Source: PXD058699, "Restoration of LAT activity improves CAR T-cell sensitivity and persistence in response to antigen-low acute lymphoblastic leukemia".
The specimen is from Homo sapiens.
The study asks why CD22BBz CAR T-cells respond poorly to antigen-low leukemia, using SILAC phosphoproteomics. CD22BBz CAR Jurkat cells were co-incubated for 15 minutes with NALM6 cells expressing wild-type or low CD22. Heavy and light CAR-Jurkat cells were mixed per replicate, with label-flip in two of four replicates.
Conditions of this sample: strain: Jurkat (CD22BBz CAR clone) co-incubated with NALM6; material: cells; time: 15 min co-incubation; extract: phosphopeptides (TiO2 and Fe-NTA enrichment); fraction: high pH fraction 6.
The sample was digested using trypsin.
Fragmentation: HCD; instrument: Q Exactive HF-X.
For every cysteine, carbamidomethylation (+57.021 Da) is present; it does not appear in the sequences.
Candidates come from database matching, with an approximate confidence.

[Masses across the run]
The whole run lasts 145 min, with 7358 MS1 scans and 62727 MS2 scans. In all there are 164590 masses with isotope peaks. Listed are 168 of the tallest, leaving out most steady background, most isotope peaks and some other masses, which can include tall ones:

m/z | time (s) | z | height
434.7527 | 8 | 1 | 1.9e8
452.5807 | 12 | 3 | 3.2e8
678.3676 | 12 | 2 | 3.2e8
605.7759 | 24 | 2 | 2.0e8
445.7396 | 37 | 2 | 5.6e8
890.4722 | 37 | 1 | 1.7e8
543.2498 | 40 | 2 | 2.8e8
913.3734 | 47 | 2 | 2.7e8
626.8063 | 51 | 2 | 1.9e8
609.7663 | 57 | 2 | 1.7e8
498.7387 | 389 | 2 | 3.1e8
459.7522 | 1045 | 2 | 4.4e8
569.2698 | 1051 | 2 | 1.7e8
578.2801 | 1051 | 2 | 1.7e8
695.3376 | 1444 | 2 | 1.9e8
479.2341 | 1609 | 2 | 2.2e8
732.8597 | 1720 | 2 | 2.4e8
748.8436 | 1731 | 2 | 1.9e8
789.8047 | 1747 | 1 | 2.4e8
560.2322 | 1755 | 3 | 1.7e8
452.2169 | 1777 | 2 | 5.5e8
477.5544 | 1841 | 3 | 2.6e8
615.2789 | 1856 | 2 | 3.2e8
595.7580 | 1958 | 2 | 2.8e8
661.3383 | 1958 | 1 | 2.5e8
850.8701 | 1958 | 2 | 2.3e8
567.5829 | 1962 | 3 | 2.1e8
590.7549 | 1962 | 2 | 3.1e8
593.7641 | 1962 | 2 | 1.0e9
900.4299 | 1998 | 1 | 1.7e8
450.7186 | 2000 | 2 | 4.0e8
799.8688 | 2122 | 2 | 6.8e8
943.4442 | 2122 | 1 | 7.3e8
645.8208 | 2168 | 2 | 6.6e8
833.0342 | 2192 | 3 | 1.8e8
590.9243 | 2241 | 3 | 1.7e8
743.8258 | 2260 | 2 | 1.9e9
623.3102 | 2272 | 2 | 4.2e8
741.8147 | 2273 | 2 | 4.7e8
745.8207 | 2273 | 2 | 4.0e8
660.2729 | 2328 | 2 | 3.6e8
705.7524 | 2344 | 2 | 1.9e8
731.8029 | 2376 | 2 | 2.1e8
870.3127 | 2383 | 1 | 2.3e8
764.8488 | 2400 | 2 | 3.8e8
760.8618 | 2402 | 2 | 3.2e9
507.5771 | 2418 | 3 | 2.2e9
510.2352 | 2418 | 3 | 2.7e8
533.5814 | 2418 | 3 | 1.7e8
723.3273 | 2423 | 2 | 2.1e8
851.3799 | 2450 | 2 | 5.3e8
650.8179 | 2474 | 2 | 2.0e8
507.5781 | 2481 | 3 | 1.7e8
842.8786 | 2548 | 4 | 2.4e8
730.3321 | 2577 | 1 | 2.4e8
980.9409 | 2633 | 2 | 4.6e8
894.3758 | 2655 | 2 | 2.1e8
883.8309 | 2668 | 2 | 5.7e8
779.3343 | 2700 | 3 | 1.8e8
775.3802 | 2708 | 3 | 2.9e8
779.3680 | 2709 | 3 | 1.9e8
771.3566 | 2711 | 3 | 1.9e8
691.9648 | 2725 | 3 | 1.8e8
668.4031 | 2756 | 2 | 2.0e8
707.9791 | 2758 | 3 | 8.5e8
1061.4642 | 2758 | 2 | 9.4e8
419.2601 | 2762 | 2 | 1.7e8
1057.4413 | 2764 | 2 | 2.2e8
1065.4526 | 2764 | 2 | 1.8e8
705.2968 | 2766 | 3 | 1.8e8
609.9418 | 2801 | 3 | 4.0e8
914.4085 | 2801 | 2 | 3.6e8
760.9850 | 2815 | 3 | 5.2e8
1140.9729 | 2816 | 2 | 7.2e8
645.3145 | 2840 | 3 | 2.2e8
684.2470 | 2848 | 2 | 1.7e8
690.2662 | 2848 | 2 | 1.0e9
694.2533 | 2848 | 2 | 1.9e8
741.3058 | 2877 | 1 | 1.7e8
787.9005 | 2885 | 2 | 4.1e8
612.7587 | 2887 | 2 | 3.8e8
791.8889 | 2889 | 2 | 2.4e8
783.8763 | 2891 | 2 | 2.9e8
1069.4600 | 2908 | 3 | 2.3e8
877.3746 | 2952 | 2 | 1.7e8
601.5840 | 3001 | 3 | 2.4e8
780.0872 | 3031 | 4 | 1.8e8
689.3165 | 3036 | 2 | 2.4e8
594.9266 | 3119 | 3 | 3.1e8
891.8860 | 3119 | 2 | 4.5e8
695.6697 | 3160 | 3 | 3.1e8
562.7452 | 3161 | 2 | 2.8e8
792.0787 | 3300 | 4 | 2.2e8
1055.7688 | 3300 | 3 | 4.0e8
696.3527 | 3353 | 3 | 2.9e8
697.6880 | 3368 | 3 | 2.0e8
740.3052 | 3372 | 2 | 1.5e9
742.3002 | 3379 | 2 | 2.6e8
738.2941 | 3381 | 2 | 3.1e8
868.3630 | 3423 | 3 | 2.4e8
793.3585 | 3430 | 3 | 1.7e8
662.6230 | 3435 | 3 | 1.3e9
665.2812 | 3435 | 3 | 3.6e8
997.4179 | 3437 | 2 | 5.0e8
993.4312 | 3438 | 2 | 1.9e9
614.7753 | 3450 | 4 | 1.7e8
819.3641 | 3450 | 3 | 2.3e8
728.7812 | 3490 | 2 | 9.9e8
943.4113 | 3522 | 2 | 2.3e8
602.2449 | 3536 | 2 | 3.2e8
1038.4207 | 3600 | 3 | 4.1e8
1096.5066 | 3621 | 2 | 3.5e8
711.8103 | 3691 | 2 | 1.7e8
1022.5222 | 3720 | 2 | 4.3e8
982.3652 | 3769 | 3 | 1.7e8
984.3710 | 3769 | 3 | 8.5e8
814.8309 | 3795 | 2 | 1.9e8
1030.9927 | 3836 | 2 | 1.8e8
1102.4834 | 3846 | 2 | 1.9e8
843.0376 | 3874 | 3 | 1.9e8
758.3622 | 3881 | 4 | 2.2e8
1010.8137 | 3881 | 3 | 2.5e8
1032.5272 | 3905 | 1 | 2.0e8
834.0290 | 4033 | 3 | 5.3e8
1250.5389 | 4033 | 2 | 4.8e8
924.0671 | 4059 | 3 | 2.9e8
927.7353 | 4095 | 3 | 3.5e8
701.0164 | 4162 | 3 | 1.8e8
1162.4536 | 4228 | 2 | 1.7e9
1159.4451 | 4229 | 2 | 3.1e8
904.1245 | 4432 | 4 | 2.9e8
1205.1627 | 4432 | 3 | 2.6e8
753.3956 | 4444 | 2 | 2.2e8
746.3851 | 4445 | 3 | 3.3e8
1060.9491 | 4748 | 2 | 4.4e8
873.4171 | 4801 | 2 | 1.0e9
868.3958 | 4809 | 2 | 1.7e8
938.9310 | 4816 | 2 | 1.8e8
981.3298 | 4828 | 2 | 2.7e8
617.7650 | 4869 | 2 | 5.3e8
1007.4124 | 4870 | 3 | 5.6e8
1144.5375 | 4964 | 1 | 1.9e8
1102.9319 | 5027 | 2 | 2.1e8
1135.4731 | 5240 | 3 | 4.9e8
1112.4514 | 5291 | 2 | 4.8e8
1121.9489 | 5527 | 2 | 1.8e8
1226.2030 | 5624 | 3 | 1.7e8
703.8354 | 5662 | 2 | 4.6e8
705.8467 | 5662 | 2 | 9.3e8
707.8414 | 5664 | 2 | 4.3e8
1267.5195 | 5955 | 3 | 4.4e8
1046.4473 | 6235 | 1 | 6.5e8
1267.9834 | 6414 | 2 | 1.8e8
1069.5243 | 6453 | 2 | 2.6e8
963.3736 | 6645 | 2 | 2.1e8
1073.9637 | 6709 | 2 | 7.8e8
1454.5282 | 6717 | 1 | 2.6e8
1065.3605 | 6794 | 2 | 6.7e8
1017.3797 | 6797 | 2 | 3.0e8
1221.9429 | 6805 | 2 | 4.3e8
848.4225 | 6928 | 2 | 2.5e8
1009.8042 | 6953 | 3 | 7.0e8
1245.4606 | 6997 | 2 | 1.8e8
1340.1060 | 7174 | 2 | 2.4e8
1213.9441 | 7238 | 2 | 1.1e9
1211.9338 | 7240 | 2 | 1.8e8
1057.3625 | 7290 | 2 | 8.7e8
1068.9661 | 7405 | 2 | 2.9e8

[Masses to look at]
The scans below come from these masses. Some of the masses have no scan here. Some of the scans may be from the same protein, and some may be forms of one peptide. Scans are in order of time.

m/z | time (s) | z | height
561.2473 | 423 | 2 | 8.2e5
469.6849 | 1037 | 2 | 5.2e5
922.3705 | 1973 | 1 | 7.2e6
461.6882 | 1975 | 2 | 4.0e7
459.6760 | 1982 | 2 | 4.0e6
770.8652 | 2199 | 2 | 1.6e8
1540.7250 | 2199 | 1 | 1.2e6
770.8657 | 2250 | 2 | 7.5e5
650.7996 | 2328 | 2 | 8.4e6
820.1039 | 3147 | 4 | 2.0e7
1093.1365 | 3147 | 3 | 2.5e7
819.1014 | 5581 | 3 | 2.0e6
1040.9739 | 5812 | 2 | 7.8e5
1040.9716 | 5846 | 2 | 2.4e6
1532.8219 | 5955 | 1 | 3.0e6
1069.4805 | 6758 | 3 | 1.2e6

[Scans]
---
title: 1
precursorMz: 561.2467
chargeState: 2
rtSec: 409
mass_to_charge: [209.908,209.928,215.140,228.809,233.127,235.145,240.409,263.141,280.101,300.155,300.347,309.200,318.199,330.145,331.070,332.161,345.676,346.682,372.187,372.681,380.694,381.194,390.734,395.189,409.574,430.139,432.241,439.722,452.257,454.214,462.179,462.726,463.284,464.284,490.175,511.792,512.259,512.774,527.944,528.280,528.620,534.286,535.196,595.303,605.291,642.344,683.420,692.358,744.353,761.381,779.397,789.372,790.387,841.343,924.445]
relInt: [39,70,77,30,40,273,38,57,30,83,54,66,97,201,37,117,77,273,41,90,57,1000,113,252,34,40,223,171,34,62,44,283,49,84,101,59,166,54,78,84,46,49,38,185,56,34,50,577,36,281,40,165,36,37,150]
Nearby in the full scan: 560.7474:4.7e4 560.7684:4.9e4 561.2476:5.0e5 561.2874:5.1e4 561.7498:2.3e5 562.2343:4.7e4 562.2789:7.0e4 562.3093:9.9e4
Candidate: VYS(ph)PYNHR(+6), probability 0.98
From: E3 ubiquitin-protein ligase Topors (TOPORS, Q9NS56)
Peaks accounted for:
- 318.199: y2+
- 432.241: y3+
- 595.303: y4+
- 692.358: y5+
- 346.682: y5++
- 263.141: b2+
- 430.139: b3+
- 761.381: y6-H3PO4+
- 841.343: y6-H2O+
- 381.194: y6-H3PO4++
- 924.445: y7-H3PO4+
- 462.726: y7-H3PO4++
- 332.161: b3-H3PO4+
- 462.179: b7-H2O++
- 235.145: a2+
- 512.259: p-H3PO4++
- 331.070: YS(ph) internal

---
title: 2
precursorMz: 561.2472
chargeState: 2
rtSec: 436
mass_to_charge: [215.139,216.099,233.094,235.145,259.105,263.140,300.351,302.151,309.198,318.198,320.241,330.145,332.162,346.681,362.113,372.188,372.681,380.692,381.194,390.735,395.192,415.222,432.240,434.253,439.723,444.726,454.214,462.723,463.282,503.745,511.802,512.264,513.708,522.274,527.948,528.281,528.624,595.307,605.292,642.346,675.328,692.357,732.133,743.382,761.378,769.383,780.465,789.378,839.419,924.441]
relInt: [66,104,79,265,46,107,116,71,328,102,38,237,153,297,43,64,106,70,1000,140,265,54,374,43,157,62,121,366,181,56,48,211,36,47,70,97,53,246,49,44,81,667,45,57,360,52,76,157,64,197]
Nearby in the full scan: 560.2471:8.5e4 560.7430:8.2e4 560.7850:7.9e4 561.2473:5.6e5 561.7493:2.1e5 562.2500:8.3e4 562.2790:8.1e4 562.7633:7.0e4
Same precursor as scan 1 and at about the same time. Recurring here: scan 1's b2+, y2+, y3+, y4+, y5+ and y5++.
Candidate: VYS(ph)PYNHR(+6), probability 0.99
From: E3 ubiquitin-protein ligase Topors (TOPORS, Q9NS56)
Peaks accounted for:
- 318.198: y2+
- 432.240: y3+
- 595.307: y4+
- 692.357: y5+
- 346.681: y5++
- 263.140: b2+
- 675.328: y5-NH3+
- 761.378: y6-H3PO4+
- 381.194: y6-H3PO4++
- 924.441: y7-H3PO4+
- 462.723: y7-H3PO4++
- 332.162: b3-H3PO4+
- 235.145: a2+
- 512.264: p-H3PO4++

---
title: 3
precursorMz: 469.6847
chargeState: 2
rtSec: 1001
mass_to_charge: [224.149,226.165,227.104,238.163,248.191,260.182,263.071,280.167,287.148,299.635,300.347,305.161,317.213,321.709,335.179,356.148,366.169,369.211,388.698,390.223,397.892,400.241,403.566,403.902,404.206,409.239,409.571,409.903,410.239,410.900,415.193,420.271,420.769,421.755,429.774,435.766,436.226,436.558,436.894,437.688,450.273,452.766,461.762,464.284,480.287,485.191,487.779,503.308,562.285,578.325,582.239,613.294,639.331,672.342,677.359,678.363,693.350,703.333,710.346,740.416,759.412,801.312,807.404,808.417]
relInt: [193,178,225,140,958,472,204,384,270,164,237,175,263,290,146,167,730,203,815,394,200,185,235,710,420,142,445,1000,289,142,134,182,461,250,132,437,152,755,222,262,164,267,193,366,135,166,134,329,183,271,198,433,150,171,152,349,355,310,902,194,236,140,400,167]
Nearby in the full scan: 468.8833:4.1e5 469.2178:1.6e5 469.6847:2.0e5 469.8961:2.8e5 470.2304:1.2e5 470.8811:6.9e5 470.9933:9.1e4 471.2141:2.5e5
Candidate: M(ox)DNFS(ph)PK(+4), probability 0.85
From: E3 ubiquitin-protein ligase Topors (TOPORS, Q9NS56)
Peaks accounted for:
- 248.191: y2+
- 415.193: y3+
- 263.071: b2+
- 317.213: y3-H3PO4+
- 464.284: y4-H3PO4+
- 578.325: y5-H3PO4+
- 693.350: y6-H3PO4+
- 437.688: p-CH4SO++

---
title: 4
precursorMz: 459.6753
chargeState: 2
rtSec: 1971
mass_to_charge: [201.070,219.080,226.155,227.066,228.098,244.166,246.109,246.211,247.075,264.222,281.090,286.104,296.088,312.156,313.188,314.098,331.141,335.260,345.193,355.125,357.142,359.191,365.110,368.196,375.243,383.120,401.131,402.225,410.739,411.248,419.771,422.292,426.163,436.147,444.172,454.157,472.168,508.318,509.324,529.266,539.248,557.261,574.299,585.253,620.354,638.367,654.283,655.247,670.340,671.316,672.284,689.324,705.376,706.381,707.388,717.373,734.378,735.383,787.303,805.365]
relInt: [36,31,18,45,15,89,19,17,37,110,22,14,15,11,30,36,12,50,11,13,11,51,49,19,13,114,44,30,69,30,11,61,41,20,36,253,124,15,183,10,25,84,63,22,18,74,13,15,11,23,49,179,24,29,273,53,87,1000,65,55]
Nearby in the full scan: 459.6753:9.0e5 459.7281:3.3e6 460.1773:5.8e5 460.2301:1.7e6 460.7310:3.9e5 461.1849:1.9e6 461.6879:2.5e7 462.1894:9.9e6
Candidate: MDNFS(ph)PK, probability 0.90
From: E3 ubiquitin-protein ligase Topors (TOPORS, Q9NS56)
Peaks accounted for:
- 244.166: y2+
- 672.284: y5+
- 787.303: y6+
- 247.075: b2+
- 226.155: y2-H2O+
- 313.188: y3-H3PO4+
- 574.299: y5-H3PO4+
- 655.247: y5-NH3+
- 689.324: y6-H3PO4+
- 219.080: a2+

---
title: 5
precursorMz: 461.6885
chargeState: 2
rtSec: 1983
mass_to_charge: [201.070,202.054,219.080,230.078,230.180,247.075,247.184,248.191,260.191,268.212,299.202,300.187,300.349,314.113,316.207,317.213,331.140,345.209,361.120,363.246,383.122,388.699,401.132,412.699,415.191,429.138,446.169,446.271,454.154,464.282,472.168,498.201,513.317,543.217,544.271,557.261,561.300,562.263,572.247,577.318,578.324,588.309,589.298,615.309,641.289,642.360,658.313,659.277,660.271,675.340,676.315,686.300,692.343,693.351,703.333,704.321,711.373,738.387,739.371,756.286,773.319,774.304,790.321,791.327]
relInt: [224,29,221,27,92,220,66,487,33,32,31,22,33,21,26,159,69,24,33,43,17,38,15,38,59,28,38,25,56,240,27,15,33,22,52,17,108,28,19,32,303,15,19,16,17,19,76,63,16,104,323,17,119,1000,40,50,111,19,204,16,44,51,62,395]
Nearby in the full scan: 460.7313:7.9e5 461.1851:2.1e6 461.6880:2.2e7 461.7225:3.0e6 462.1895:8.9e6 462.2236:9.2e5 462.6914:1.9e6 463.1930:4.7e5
Compared with scan 4, the neutral mass is about 4.03 Da heavier. Shared peaks include scan 4's b2+. Shifted by that mass: scan 4's y2+ to 248.191, y6+ to 791.327.
Candidate: MDNFS(ph)PK(+4), probability 0.99
From: E3 ubiquitin-protein ligase Topors (TOPORS, Q9NS56)
Peaks accounted for:
- 248.191: y2+
- 415.191: y3+
- 562.263: y4+
- 791.327: y6+
- 247.075: b2+
- 361.120: b3+
- 230.180: y2-H2O+
- 317.213: y3-H3PO4+
- 464.282: y4-H3PO4+
- 578.324: y5-H3PO4+
- 659.277: y5-NH3+
- 693.351: y6-H3PO4+
- 773.319: y6-H2O+
- 774.304: y6-NH3+
- 219.080: a2+
- 412.699: p-H3PO4++
- 230.078: DN internal

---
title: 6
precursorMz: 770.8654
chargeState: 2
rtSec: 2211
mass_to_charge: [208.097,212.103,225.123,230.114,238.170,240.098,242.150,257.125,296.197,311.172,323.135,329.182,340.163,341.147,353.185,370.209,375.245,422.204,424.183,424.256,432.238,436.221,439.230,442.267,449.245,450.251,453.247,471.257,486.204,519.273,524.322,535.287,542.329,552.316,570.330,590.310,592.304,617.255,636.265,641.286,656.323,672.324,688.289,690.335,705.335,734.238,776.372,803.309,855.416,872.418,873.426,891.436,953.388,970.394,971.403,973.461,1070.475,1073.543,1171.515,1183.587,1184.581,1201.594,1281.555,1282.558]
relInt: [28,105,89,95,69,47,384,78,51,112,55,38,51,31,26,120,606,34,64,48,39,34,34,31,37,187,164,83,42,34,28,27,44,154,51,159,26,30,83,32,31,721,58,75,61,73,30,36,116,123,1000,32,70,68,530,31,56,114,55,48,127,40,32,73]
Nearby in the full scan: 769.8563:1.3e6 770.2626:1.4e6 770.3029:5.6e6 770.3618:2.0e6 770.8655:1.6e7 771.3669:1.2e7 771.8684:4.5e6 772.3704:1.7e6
Candidate: LQQTVPADAS(ph)PDSK(+4), probability 0.99
From: E3 ubiquitin-protein ligase Topors (TOPORS, Q9NS56)
Peaks accounted for:
- 238.170: y2+
- 450.251: y4+
- 617.255: y5+
- 688.289: y6+
- 803.309: y7+
- 971.403: y9+
- 486.204: y9++
- 1070.475: y10+
- 1171.515: y11+
- 242.150: b2+
- 370.209: b3+
- 471.257: b4+
- 570.330: b5+
- 432.238: y4-H2O+
- 519.273: y5-H3PO4+
- 590.310: y6-H3PO4+
- 705.335: y7-H3PO4+
- 776.372: y8-H3PO4+
- 873.426: y9-H3PO4+
- 953.388: y9-H2O+
- 1073.543: y11-H3PO4+
- 1201.594: y12-H3PO4+
- 1282.558: y12-NH3+
- 641.286: y12-H2O++
- 225.123: b2-NH3+
- 353.185: b3-NH3+
- 453.247: b4-H2O+
- 552.316: b5-H2O+
- 542.329: a5+
- 212.103: QT-H2O internal
- 230.114: QT internal
- 257.125: QQ internal
- 311.172: QTV-H2O internal
- 329.182: QTV internal

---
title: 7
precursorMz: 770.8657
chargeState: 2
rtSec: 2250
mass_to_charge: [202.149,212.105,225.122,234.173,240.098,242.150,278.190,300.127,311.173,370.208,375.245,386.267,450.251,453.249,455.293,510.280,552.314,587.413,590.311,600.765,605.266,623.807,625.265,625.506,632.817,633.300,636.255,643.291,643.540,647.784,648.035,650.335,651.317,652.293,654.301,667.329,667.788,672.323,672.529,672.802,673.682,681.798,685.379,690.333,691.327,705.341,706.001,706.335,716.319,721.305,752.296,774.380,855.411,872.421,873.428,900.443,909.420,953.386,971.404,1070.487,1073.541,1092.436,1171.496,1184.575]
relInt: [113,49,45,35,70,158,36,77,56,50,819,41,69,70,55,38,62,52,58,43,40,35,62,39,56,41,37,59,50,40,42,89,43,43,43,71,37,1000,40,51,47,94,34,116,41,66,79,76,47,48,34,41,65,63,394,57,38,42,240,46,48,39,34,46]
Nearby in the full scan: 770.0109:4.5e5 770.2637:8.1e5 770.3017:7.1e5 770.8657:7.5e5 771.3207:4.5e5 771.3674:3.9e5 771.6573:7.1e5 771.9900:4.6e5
The same precursor as scan 6. Shared peaks include scan 6's b2+, b3+, y4+ and y9+.
Candidate: LQQTVPADAS(ph)PDSK(+4), probability 0.85; LQQTVPADASPDS(ph)K(+4), probability 0.10
Same sequence; the site is what is uncertain.
From: E3 ubiquitin-protein ligase Topors (TOPORS, Q9NS56)
Peaks accounted for under the best match:
- 450.251: y4+
- 971.404: y9+
- 242.150: b2+
- 370.208: b3+
- 590.311: y6-H3PO4+
- 705.341: y7-H3PO4+
- 873.428: y9-H3PO4+
- 953.386: y9-H2O+
- 1073.541: y11-H3PO4+
- 225.122: b2-NH3+
- 453.249: b4-H2O+
- 552.314: b5-H2O+

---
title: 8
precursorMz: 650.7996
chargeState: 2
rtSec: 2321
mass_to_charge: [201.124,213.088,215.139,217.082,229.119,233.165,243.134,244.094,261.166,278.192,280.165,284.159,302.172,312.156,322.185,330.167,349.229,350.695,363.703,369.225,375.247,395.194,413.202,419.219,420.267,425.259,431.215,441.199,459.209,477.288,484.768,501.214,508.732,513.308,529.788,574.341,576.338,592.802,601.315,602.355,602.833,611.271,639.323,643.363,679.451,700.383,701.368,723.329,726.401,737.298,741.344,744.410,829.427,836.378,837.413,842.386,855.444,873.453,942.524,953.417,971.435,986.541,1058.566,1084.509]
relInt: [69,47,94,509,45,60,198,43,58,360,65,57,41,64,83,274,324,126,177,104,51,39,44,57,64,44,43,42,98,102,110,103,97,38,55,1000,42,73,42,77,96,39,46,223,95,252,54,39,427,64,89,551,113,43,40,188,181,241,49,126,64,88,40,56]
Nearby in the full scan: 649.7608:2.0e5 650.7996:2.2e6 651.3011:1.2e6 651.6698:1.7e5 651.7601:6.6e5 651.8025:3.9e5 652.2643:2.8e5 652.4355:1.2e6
Candidate: TDLETS(ph)PGAAPR(+6), probability 0.99
From: Capping protein, Arp2/3 and myosin-I linker protein 2 (CARMIL2, Q6F5E8)
Peaks accounted for:
- 278.192: y2+
- 349.229: y3+
- 420.267: y4+
- 477.288: y5+
- 574.341: y6+
- 741.344: y7+
- 842.386: y8+
- 971.435: y9+
- 1084.509: y10+
- 217.082: b2+
- 330.167: b3+
- 459.209: b4+
- 261.166: y2-NH3+
- 643.363: y7-H3PO4+
- 723.329: y7-H2O+
- 322.185: y7-H3PO4++
- 744.410: y8-H3PO4+
- 873.453: y9-H3PO4+
- 953.417: y9-H2O+
- 986.541: y10-H3PO4+
- 312.156: b3-H2O+
- 441.199: b4-H2O+
- 302.172: a3+
- 431.215: a4+
- 201.124: DL-CO internal
- 215.139: LE-CO internal
- 229.119: DL internal
- 243.134: LE internal

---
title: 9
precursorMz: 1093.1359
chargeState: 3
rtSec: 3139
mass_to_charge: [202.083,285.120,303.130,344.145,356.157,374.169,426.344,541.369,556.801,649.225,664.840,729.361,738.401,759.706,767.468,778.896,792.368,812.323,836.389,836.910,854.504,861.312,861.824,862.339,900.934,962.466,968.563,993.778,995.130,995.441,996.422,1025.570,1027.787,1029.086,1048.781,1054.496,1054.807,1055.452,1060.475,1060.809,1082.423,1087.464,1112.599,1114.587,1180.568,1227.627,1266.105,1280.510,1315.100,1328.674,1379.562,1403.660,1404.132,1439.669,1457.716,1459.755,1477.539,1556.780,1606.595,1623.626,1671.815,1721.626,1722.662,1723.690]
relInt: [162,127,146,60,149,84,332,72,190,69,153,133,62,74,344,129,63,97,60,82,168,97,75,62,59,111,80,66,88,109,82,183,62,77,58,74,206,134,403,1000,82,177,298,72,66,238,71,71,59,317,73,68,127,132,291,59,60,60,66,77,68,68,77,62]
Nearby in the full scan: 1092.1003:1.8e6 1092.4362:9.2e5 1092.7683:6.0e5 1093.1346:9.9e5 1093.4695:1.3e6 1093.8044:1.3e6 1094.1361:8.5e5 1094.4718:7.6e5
Candidate: SNTACDGDK(+4)ES(ph)EVEDVETDSGNSPEDLR(+6)K(+4), probability 0.99
From: Mesoderm induction early response protein 3 (MIER3, Q7Z3K6)
Peaks accounted for:
- 426.344: y3+
- 541.369: y4+
- 767.468: y6+
- 854.504: y7+
- 1025.570: y9+
- 1112.599: y10+
- 556.801: y10++
- 1227.627: y11+
- 1328.674: y12+
- 664.840: y12++
- 1457.716: y13+
- 729.361: y13++
- 1556.780: y14+
- 778.896: y14++
- 1671.815: y15+
- 900.934: y16++
- 1315.100: y23++
- 202.083: b2+
- 303.130: b3+
- 374.169: b4+
- 649.225: b6+
- 1477.539: b13+
- 1606.595: b14+
- 1721.626: b15+
- 861.312: b15++
- 1266.105: y23-H3PO4++
- 285.120: b3-H2O+
- 356.157: b4-H2O+
- 1280.510: b12-H3PO4+
- 1379.562: b13-H3PO4+
- 1623.626: b15-H3PO4+
- 812.323: b15-H3PO4++
- 1060.475: p-H3PO4+++
- 1087.464: p-NH3+++
- 344.145: VED internal
- 1060.809: p-H3PO4+++ isotope

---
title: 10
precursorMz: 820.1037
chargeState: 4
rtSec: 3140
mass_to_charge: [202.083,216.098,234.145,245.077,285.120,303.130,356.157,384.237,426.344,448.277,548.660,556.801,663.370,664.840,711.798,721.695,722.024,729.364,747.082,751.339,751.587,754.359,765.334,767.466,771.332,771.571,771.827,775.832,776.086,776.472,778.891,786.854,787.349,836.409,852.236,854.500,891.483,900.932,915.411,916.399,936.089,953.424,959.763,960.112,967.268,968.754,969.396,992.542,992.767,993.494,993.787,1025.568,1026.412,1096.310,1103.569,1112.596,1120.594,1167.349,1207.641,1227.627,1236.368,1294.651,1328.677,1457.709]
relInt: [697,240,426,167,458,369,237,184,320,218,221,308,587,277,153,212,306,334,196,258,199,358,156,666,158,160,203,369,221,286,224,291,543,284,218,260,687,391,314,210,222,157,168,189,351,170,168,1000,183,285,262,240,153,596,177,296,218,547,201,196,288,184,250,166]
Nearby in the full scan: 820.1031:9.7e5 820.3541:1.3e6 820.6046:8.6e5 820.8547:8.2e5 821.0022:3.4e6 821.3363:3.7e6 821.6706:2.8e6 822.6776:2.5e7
Same neutral mass as scan 9, at another charge and at about the same time. The peaks in common include that scan's y10++, y11+, y12+, y12++, y13+, y13++, y14++ and y16++.
Candidate: SNTACDGDK(+4)ES(ph)EVEDVETDSGNSPEDLR(+6)K(+4), probability 0.98
From: Mesoderm induction early response protein 3 (MIER3, Q7Z3K6)
Peaks accounted for:
- 426.344: y3+
- 767.466: y6+
- 384.237: y6++
- 854.500: y7+
- 1025.568: y9+
- 1112.596: y10+
- 556.801: y10++
- 1227.627: y11+
- 1328.677: y12+
- 664.840: y12++
- 1457.709: y13+
- 729.364: y13++
- 778.891: y14++
- 836.409: y15++
- 900.932: y16++
- 915.411: y24+++
- 968.754: y25+++
- 202.083: b2+
- 303.130: b3+
- 285.120: b3-H2O+
- 356.157: b4-H2O+

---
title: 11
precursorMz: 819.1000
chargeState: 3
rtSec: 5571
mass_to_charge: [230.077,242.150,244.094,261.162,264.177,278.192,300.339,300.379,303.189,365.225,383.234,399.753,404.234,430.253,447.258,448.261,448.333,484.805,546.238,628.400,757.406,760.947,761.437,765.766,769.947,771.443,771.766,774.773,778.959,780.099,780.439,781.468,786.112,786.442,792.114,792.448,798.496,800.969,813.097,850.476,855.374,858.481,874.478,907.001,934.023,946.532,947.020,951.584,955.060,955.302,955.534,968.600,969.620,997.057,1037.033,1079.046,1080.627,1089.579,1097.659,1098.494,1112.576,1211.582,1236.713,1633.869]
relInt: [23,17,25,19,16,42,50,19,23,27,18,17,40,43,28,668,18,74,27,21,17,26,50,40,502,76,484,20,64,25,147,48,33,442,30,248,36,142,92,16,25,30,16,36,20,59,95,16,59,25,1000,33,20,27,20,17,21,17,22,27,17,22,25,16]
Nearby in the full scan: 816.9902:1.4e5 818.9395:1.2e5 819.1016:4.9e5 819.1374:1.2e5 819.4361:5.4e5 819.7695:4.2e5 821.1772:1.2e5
Candidate: R(+6)TTT(ph)PPDSGVLFEGLGISTR(+6)PR(+6), probability 0.99
From: E3 ubiquitin-protein ligase Topors (TOPORS, Q9NS56)
Peaks accounted for:
- 278.192: y2+
- 628.400: y5+
- 798.496: y7+
- 399.753: y7++
- 968.600: y9+
- 484.805: y9++
- 1097.659: y10+
- 800.969: y15++
- 858.481: y16++
- 907.001: y17++
- 955.534: y18++
- 264.177: b2+
- 365.225: b3+
- 546.238: b4+
- 855.374: b7+
- 1098.494: b10+
- 1211.582: b11+
- 261.162: y2-NH3+
- 781.468: y7-NH3+
- 951.584: y9-NH3+
- 1080.627: y10-NH3+
- 792.448: y15-NH3++
- 946.532: y18-H2O++
- 947.020: y18-NH3++
- 997.057: y19-H3PO4++
- 1037.033: y19-H2O++
- 448.261: b4-H3PO4+
- 757.406: b7-H3PO4+
- 786.442: p-H3PO4+++
- 813.097: p-H2O+++

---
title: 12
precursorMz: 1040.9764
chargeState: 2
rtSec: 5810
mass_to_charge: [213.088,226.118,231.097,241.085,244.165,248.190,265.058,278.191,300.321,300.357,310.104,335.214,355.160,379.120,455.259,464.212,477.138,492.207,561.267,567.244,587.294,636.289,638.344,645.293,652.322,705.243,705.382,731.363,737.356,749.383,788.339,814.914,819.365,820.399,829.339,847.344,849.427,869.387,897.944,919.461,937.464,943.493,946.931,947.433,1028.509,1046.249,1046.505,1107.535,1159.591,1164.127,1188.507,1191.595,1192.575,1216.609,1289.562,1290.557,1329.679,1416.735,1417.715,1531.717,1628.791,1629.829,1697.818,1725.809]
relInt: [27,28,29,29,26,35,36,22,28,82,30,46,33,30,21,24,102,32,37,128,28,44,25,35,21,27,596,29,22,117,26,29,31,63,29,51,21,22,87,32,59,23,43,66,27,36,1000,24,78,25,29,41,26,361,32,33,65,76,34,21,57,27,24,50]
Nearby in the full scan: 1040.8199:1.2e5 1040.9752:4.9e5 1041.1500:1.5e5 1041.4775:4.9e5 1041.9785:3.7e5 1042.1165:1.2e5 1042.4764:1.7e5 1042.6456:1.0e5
Candidate: TSPS(ph)PDSLGLPEDPCLGPR(+6), probability 0.99
From: Capping protein, Arp2/3 and myosin-I linker protein 2 (CARMIL2, Q6F5E8)
Peaks accounted for:
- 278.191: y2+
- 335.214: y3+
- 705.382: y6+
- 820.399: y7+
- 1046.505: y9+
- 1159.591: y10+
- 1216.609: y11+
- 1329.679: y12+
- 1416.735: y13+
- 1628.791: y15+
- 814.914: y15++
- 946.931: y17++
- 1028.509: y9-H2O+
- 1697.818: y16-H3PO4+
- 849.427: y16-H3PO4++
- 897.944: y17-H3PO4++
- 355.160: b4-H3PO4+
- 567.244: b6-H3PO4+
- 937.464: b10-H3PO4+
- 213.088: PD internal
- 265.058: PS(ph) internal
- 477.138: PS(ph)PD internal
- 947.433: y17++ isotope

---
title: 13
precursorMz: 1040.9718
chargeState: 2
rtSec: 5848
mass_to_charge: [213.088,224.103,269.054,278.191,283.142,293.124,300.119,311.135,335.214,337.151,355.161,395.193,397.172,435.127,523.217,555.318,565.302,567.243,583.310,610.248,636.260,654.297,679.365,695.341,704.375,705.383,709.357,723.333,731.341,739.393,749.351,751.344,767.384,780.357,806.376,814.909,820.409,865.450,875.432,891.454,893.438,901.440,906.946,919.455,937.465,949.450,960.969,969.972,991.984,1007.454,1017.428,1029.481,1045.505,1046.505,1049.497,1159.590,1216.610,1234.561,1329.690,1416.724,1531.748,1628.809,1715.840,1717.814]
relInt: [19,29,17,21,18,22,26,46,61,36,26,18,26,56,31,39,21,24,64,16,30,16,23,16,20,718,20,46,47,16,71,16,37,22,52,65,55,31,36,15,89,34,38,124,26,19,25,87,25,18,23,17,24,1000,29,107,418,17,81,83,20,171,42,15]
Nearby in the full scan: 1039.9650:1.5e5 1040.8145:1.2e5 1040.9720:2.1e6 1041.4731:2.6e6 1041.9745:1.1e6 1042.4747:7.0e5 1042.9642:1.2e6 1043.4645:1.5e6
Same precursor as scan 12. A modification may sit on another residue here, which would move the fragments between the two sites. The peaks in common include that scan's y7+, y9+, y10+, y11+, y12+, y13+, y15+ and y15++.
Candidate: TS(ph)PSPDSLGLPEDPCLGPR(+6), probability 0.85; T(ph)SPSPDSLGLPEDPCLGPR(+6), probability 0.10
Same sequence; the site is what is uncertain.
From: Capping protein, Arp2/3 and myosin-I linker protein 2 (CARMIL2, Q6F5E8)
Peaks accounted for under the best match:
- 278.191: y2+
- 335.214: y3+
- 705.383: y6+
- 820.409: y7+
- 949.450: y8+
- 1046.505: y9+
- 1159.590: y10+
- 1216.610: y11+
- 1329.690: y12+
- 1416.724: y13+
- 1531.748: y14+
- 1628.809: y15+
- 814.909: y15++
- 1715.840: y16+
- 906.946: y17++
- 269.054: b2+
- 1029.481: y9-NH3+
- 355.161: b4-H3PO4+
- 435.127: b4-H2O+
- 567.243: b6-H3PO4+
- 937.465: b10-H3PO4+
- 1017.428: b10-H2O+
- 991.984: p-H3PO4++
- 213.088: PD internal
- 300.119: SPD internal
- 397.172: PSPD internal
- 583.310: PDSLGL internal

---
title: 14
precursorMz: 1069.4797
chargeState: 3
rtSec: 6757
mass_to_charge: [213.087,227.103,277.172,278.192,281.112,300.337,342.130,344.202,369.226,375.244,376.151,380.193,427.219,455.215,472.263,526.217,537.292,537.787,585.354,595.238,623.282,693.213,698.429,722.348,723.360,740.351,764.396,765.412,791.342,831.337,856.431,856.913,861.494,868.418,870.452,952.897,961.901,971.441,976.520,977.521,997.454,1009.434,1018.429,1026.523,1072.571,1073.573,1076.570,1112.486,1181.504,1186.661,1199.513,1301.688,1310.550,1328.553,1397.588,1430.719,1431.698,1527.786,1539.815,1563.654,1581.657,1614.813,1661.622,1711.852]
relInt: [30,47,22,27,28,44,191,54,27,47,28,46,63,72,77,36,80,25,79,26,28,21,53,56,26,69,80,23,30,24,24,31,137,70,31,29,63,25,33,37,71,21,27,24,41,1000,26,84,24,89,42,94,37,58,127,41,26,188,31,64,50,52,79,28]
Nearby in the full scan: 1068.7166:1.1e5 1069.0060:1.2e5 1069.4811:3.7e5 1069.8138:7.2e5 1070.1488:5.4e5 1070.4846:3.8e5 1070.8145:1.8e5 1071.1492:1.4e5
Candidate: LEHSSSVQEDSES(ph)PSPEDIPDYLLQYR(+6), probability 0.95
From: RNA polymerase II elongation factor ELL3 (ELL3, Q9HB65)
Peaks accounted for:
- 344.202: y2+
- 472.263: y3+
- 585.354: y4+
- 698.429: y5+
- 861.494: y6+
- 976.520: y7+
- 1073.573: y8+
- 537.292: y8++
- 1186.661: y9+
- 1301.688: y10+
- 1430.719: y11+
- 1527.786: y12+
- 764.396: y12++
- 1614.813: y13+
- 1711.852: y14+
- 856.431: y14++
- 380.193: b3+
- 740.351: b7+
- 868.418: b8+
- 997.454: b9+
- 1112.486: b10+
- 1199.513: b11+
- 1328.553: b12+
- 623.282: b6-H2O+
- 722.348: b7-H2O+
- 1181.504: b11-H2O+
- 1310.550: b12-H2O+
- 1397.588: b13-H3PO4+
- 1581.657: b15-H3PO4+
- 1661.622: b15-H2O+
- 791.342: b15-H3PO4++
- 831.337: b15-H2O++
- 961.901: b18-H3PO4++
- 1018.429: b19-H3PO4++
- 213.087: PD internal
- 227.103: PE internal
- 342.130: PED internal
- 376.151: PDY internal
- 455.215: PEDI internal
- 526.217: PSPED internal
- 977.521: y7+ isotope

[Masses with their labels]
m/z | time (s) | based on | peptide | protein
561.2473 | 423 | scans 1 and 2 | VYS(ph)PYNHR(+6) | TOPORS
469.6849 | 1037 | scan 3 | M(ox)DNFS(ph)PK(+4) | TOPORS
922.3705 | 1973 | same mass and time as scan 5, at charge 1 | MDNFS(ph)PK(+4) | TOPORS
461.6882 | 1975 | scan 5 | MDNFS(ph)PK(+4) | TOPORS
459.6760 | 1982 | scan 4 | MDNFS(ph)PK | TOPORS
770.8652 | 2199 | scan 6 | LQQTVPADAS(ph)PDSK(+4) | TOPORS
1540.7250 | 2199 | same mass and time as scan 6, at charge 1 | LQQTVPADAS(ph)PDSK(+4) | TOPORS
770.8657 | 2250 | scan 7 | LQQTVPADAS(ph)PDSK(+4) (site uncertain) | TOPORS
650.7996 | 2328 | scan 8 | TDLETS(ph)PGAAPR(+6) | CARMIL2
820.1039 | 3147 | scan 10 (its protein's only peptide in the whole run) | SNTACDGDK(+4)ES(ph)EVEDVETDSGNSPEDLR(+6)K(+4) | MIER3 (rests on one peptide)
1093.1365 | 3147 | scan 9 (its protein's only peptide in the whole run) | SNTACDGDK(+4)ES(ph)EVEDVETDSGNSPEDLR(+6)K(+4) | MIER3 (rests on one peptide)
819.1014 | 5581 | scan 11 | R(+6)TTT(ph)PPDSGVLFEGLGISTR(+6)PR(+6) | TOPORS
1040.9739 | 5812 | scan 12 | TSPS(ph)PDSLGLPEDPCLGPR(+6) | CARMIL2
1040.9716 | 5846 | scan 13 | TS(ph)PSPDSLGLPEDPCLGPR(+6) (site uncertain) | CARMIL2
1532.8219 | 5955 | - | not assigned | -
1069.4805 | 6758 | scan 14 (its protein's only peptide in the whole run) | LEHSSSVQEDSES(ph)PSPEDIPDYLLQYR(+6) | ELL3 (rests on one peptide)

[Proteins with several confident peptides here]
- Scans 1, 2, 3, 4, 5, 6, 7 and 11: 4 peptides of E3 ubiquitin-protein ligase Topors (TOPORS, Q9NS56). These scans cover residues 77-83, 89-102, 202-223 and 583-590 of its 1045 residues.
- Scans 8, 12 and 13: 2 peptides of Capping protein, Arp2/3 and myosin-I linker protein 2 (CARMIL2, Q6F5E8). These scans cover residues 1115-1126 and 1325-1343 of its 1435 residues.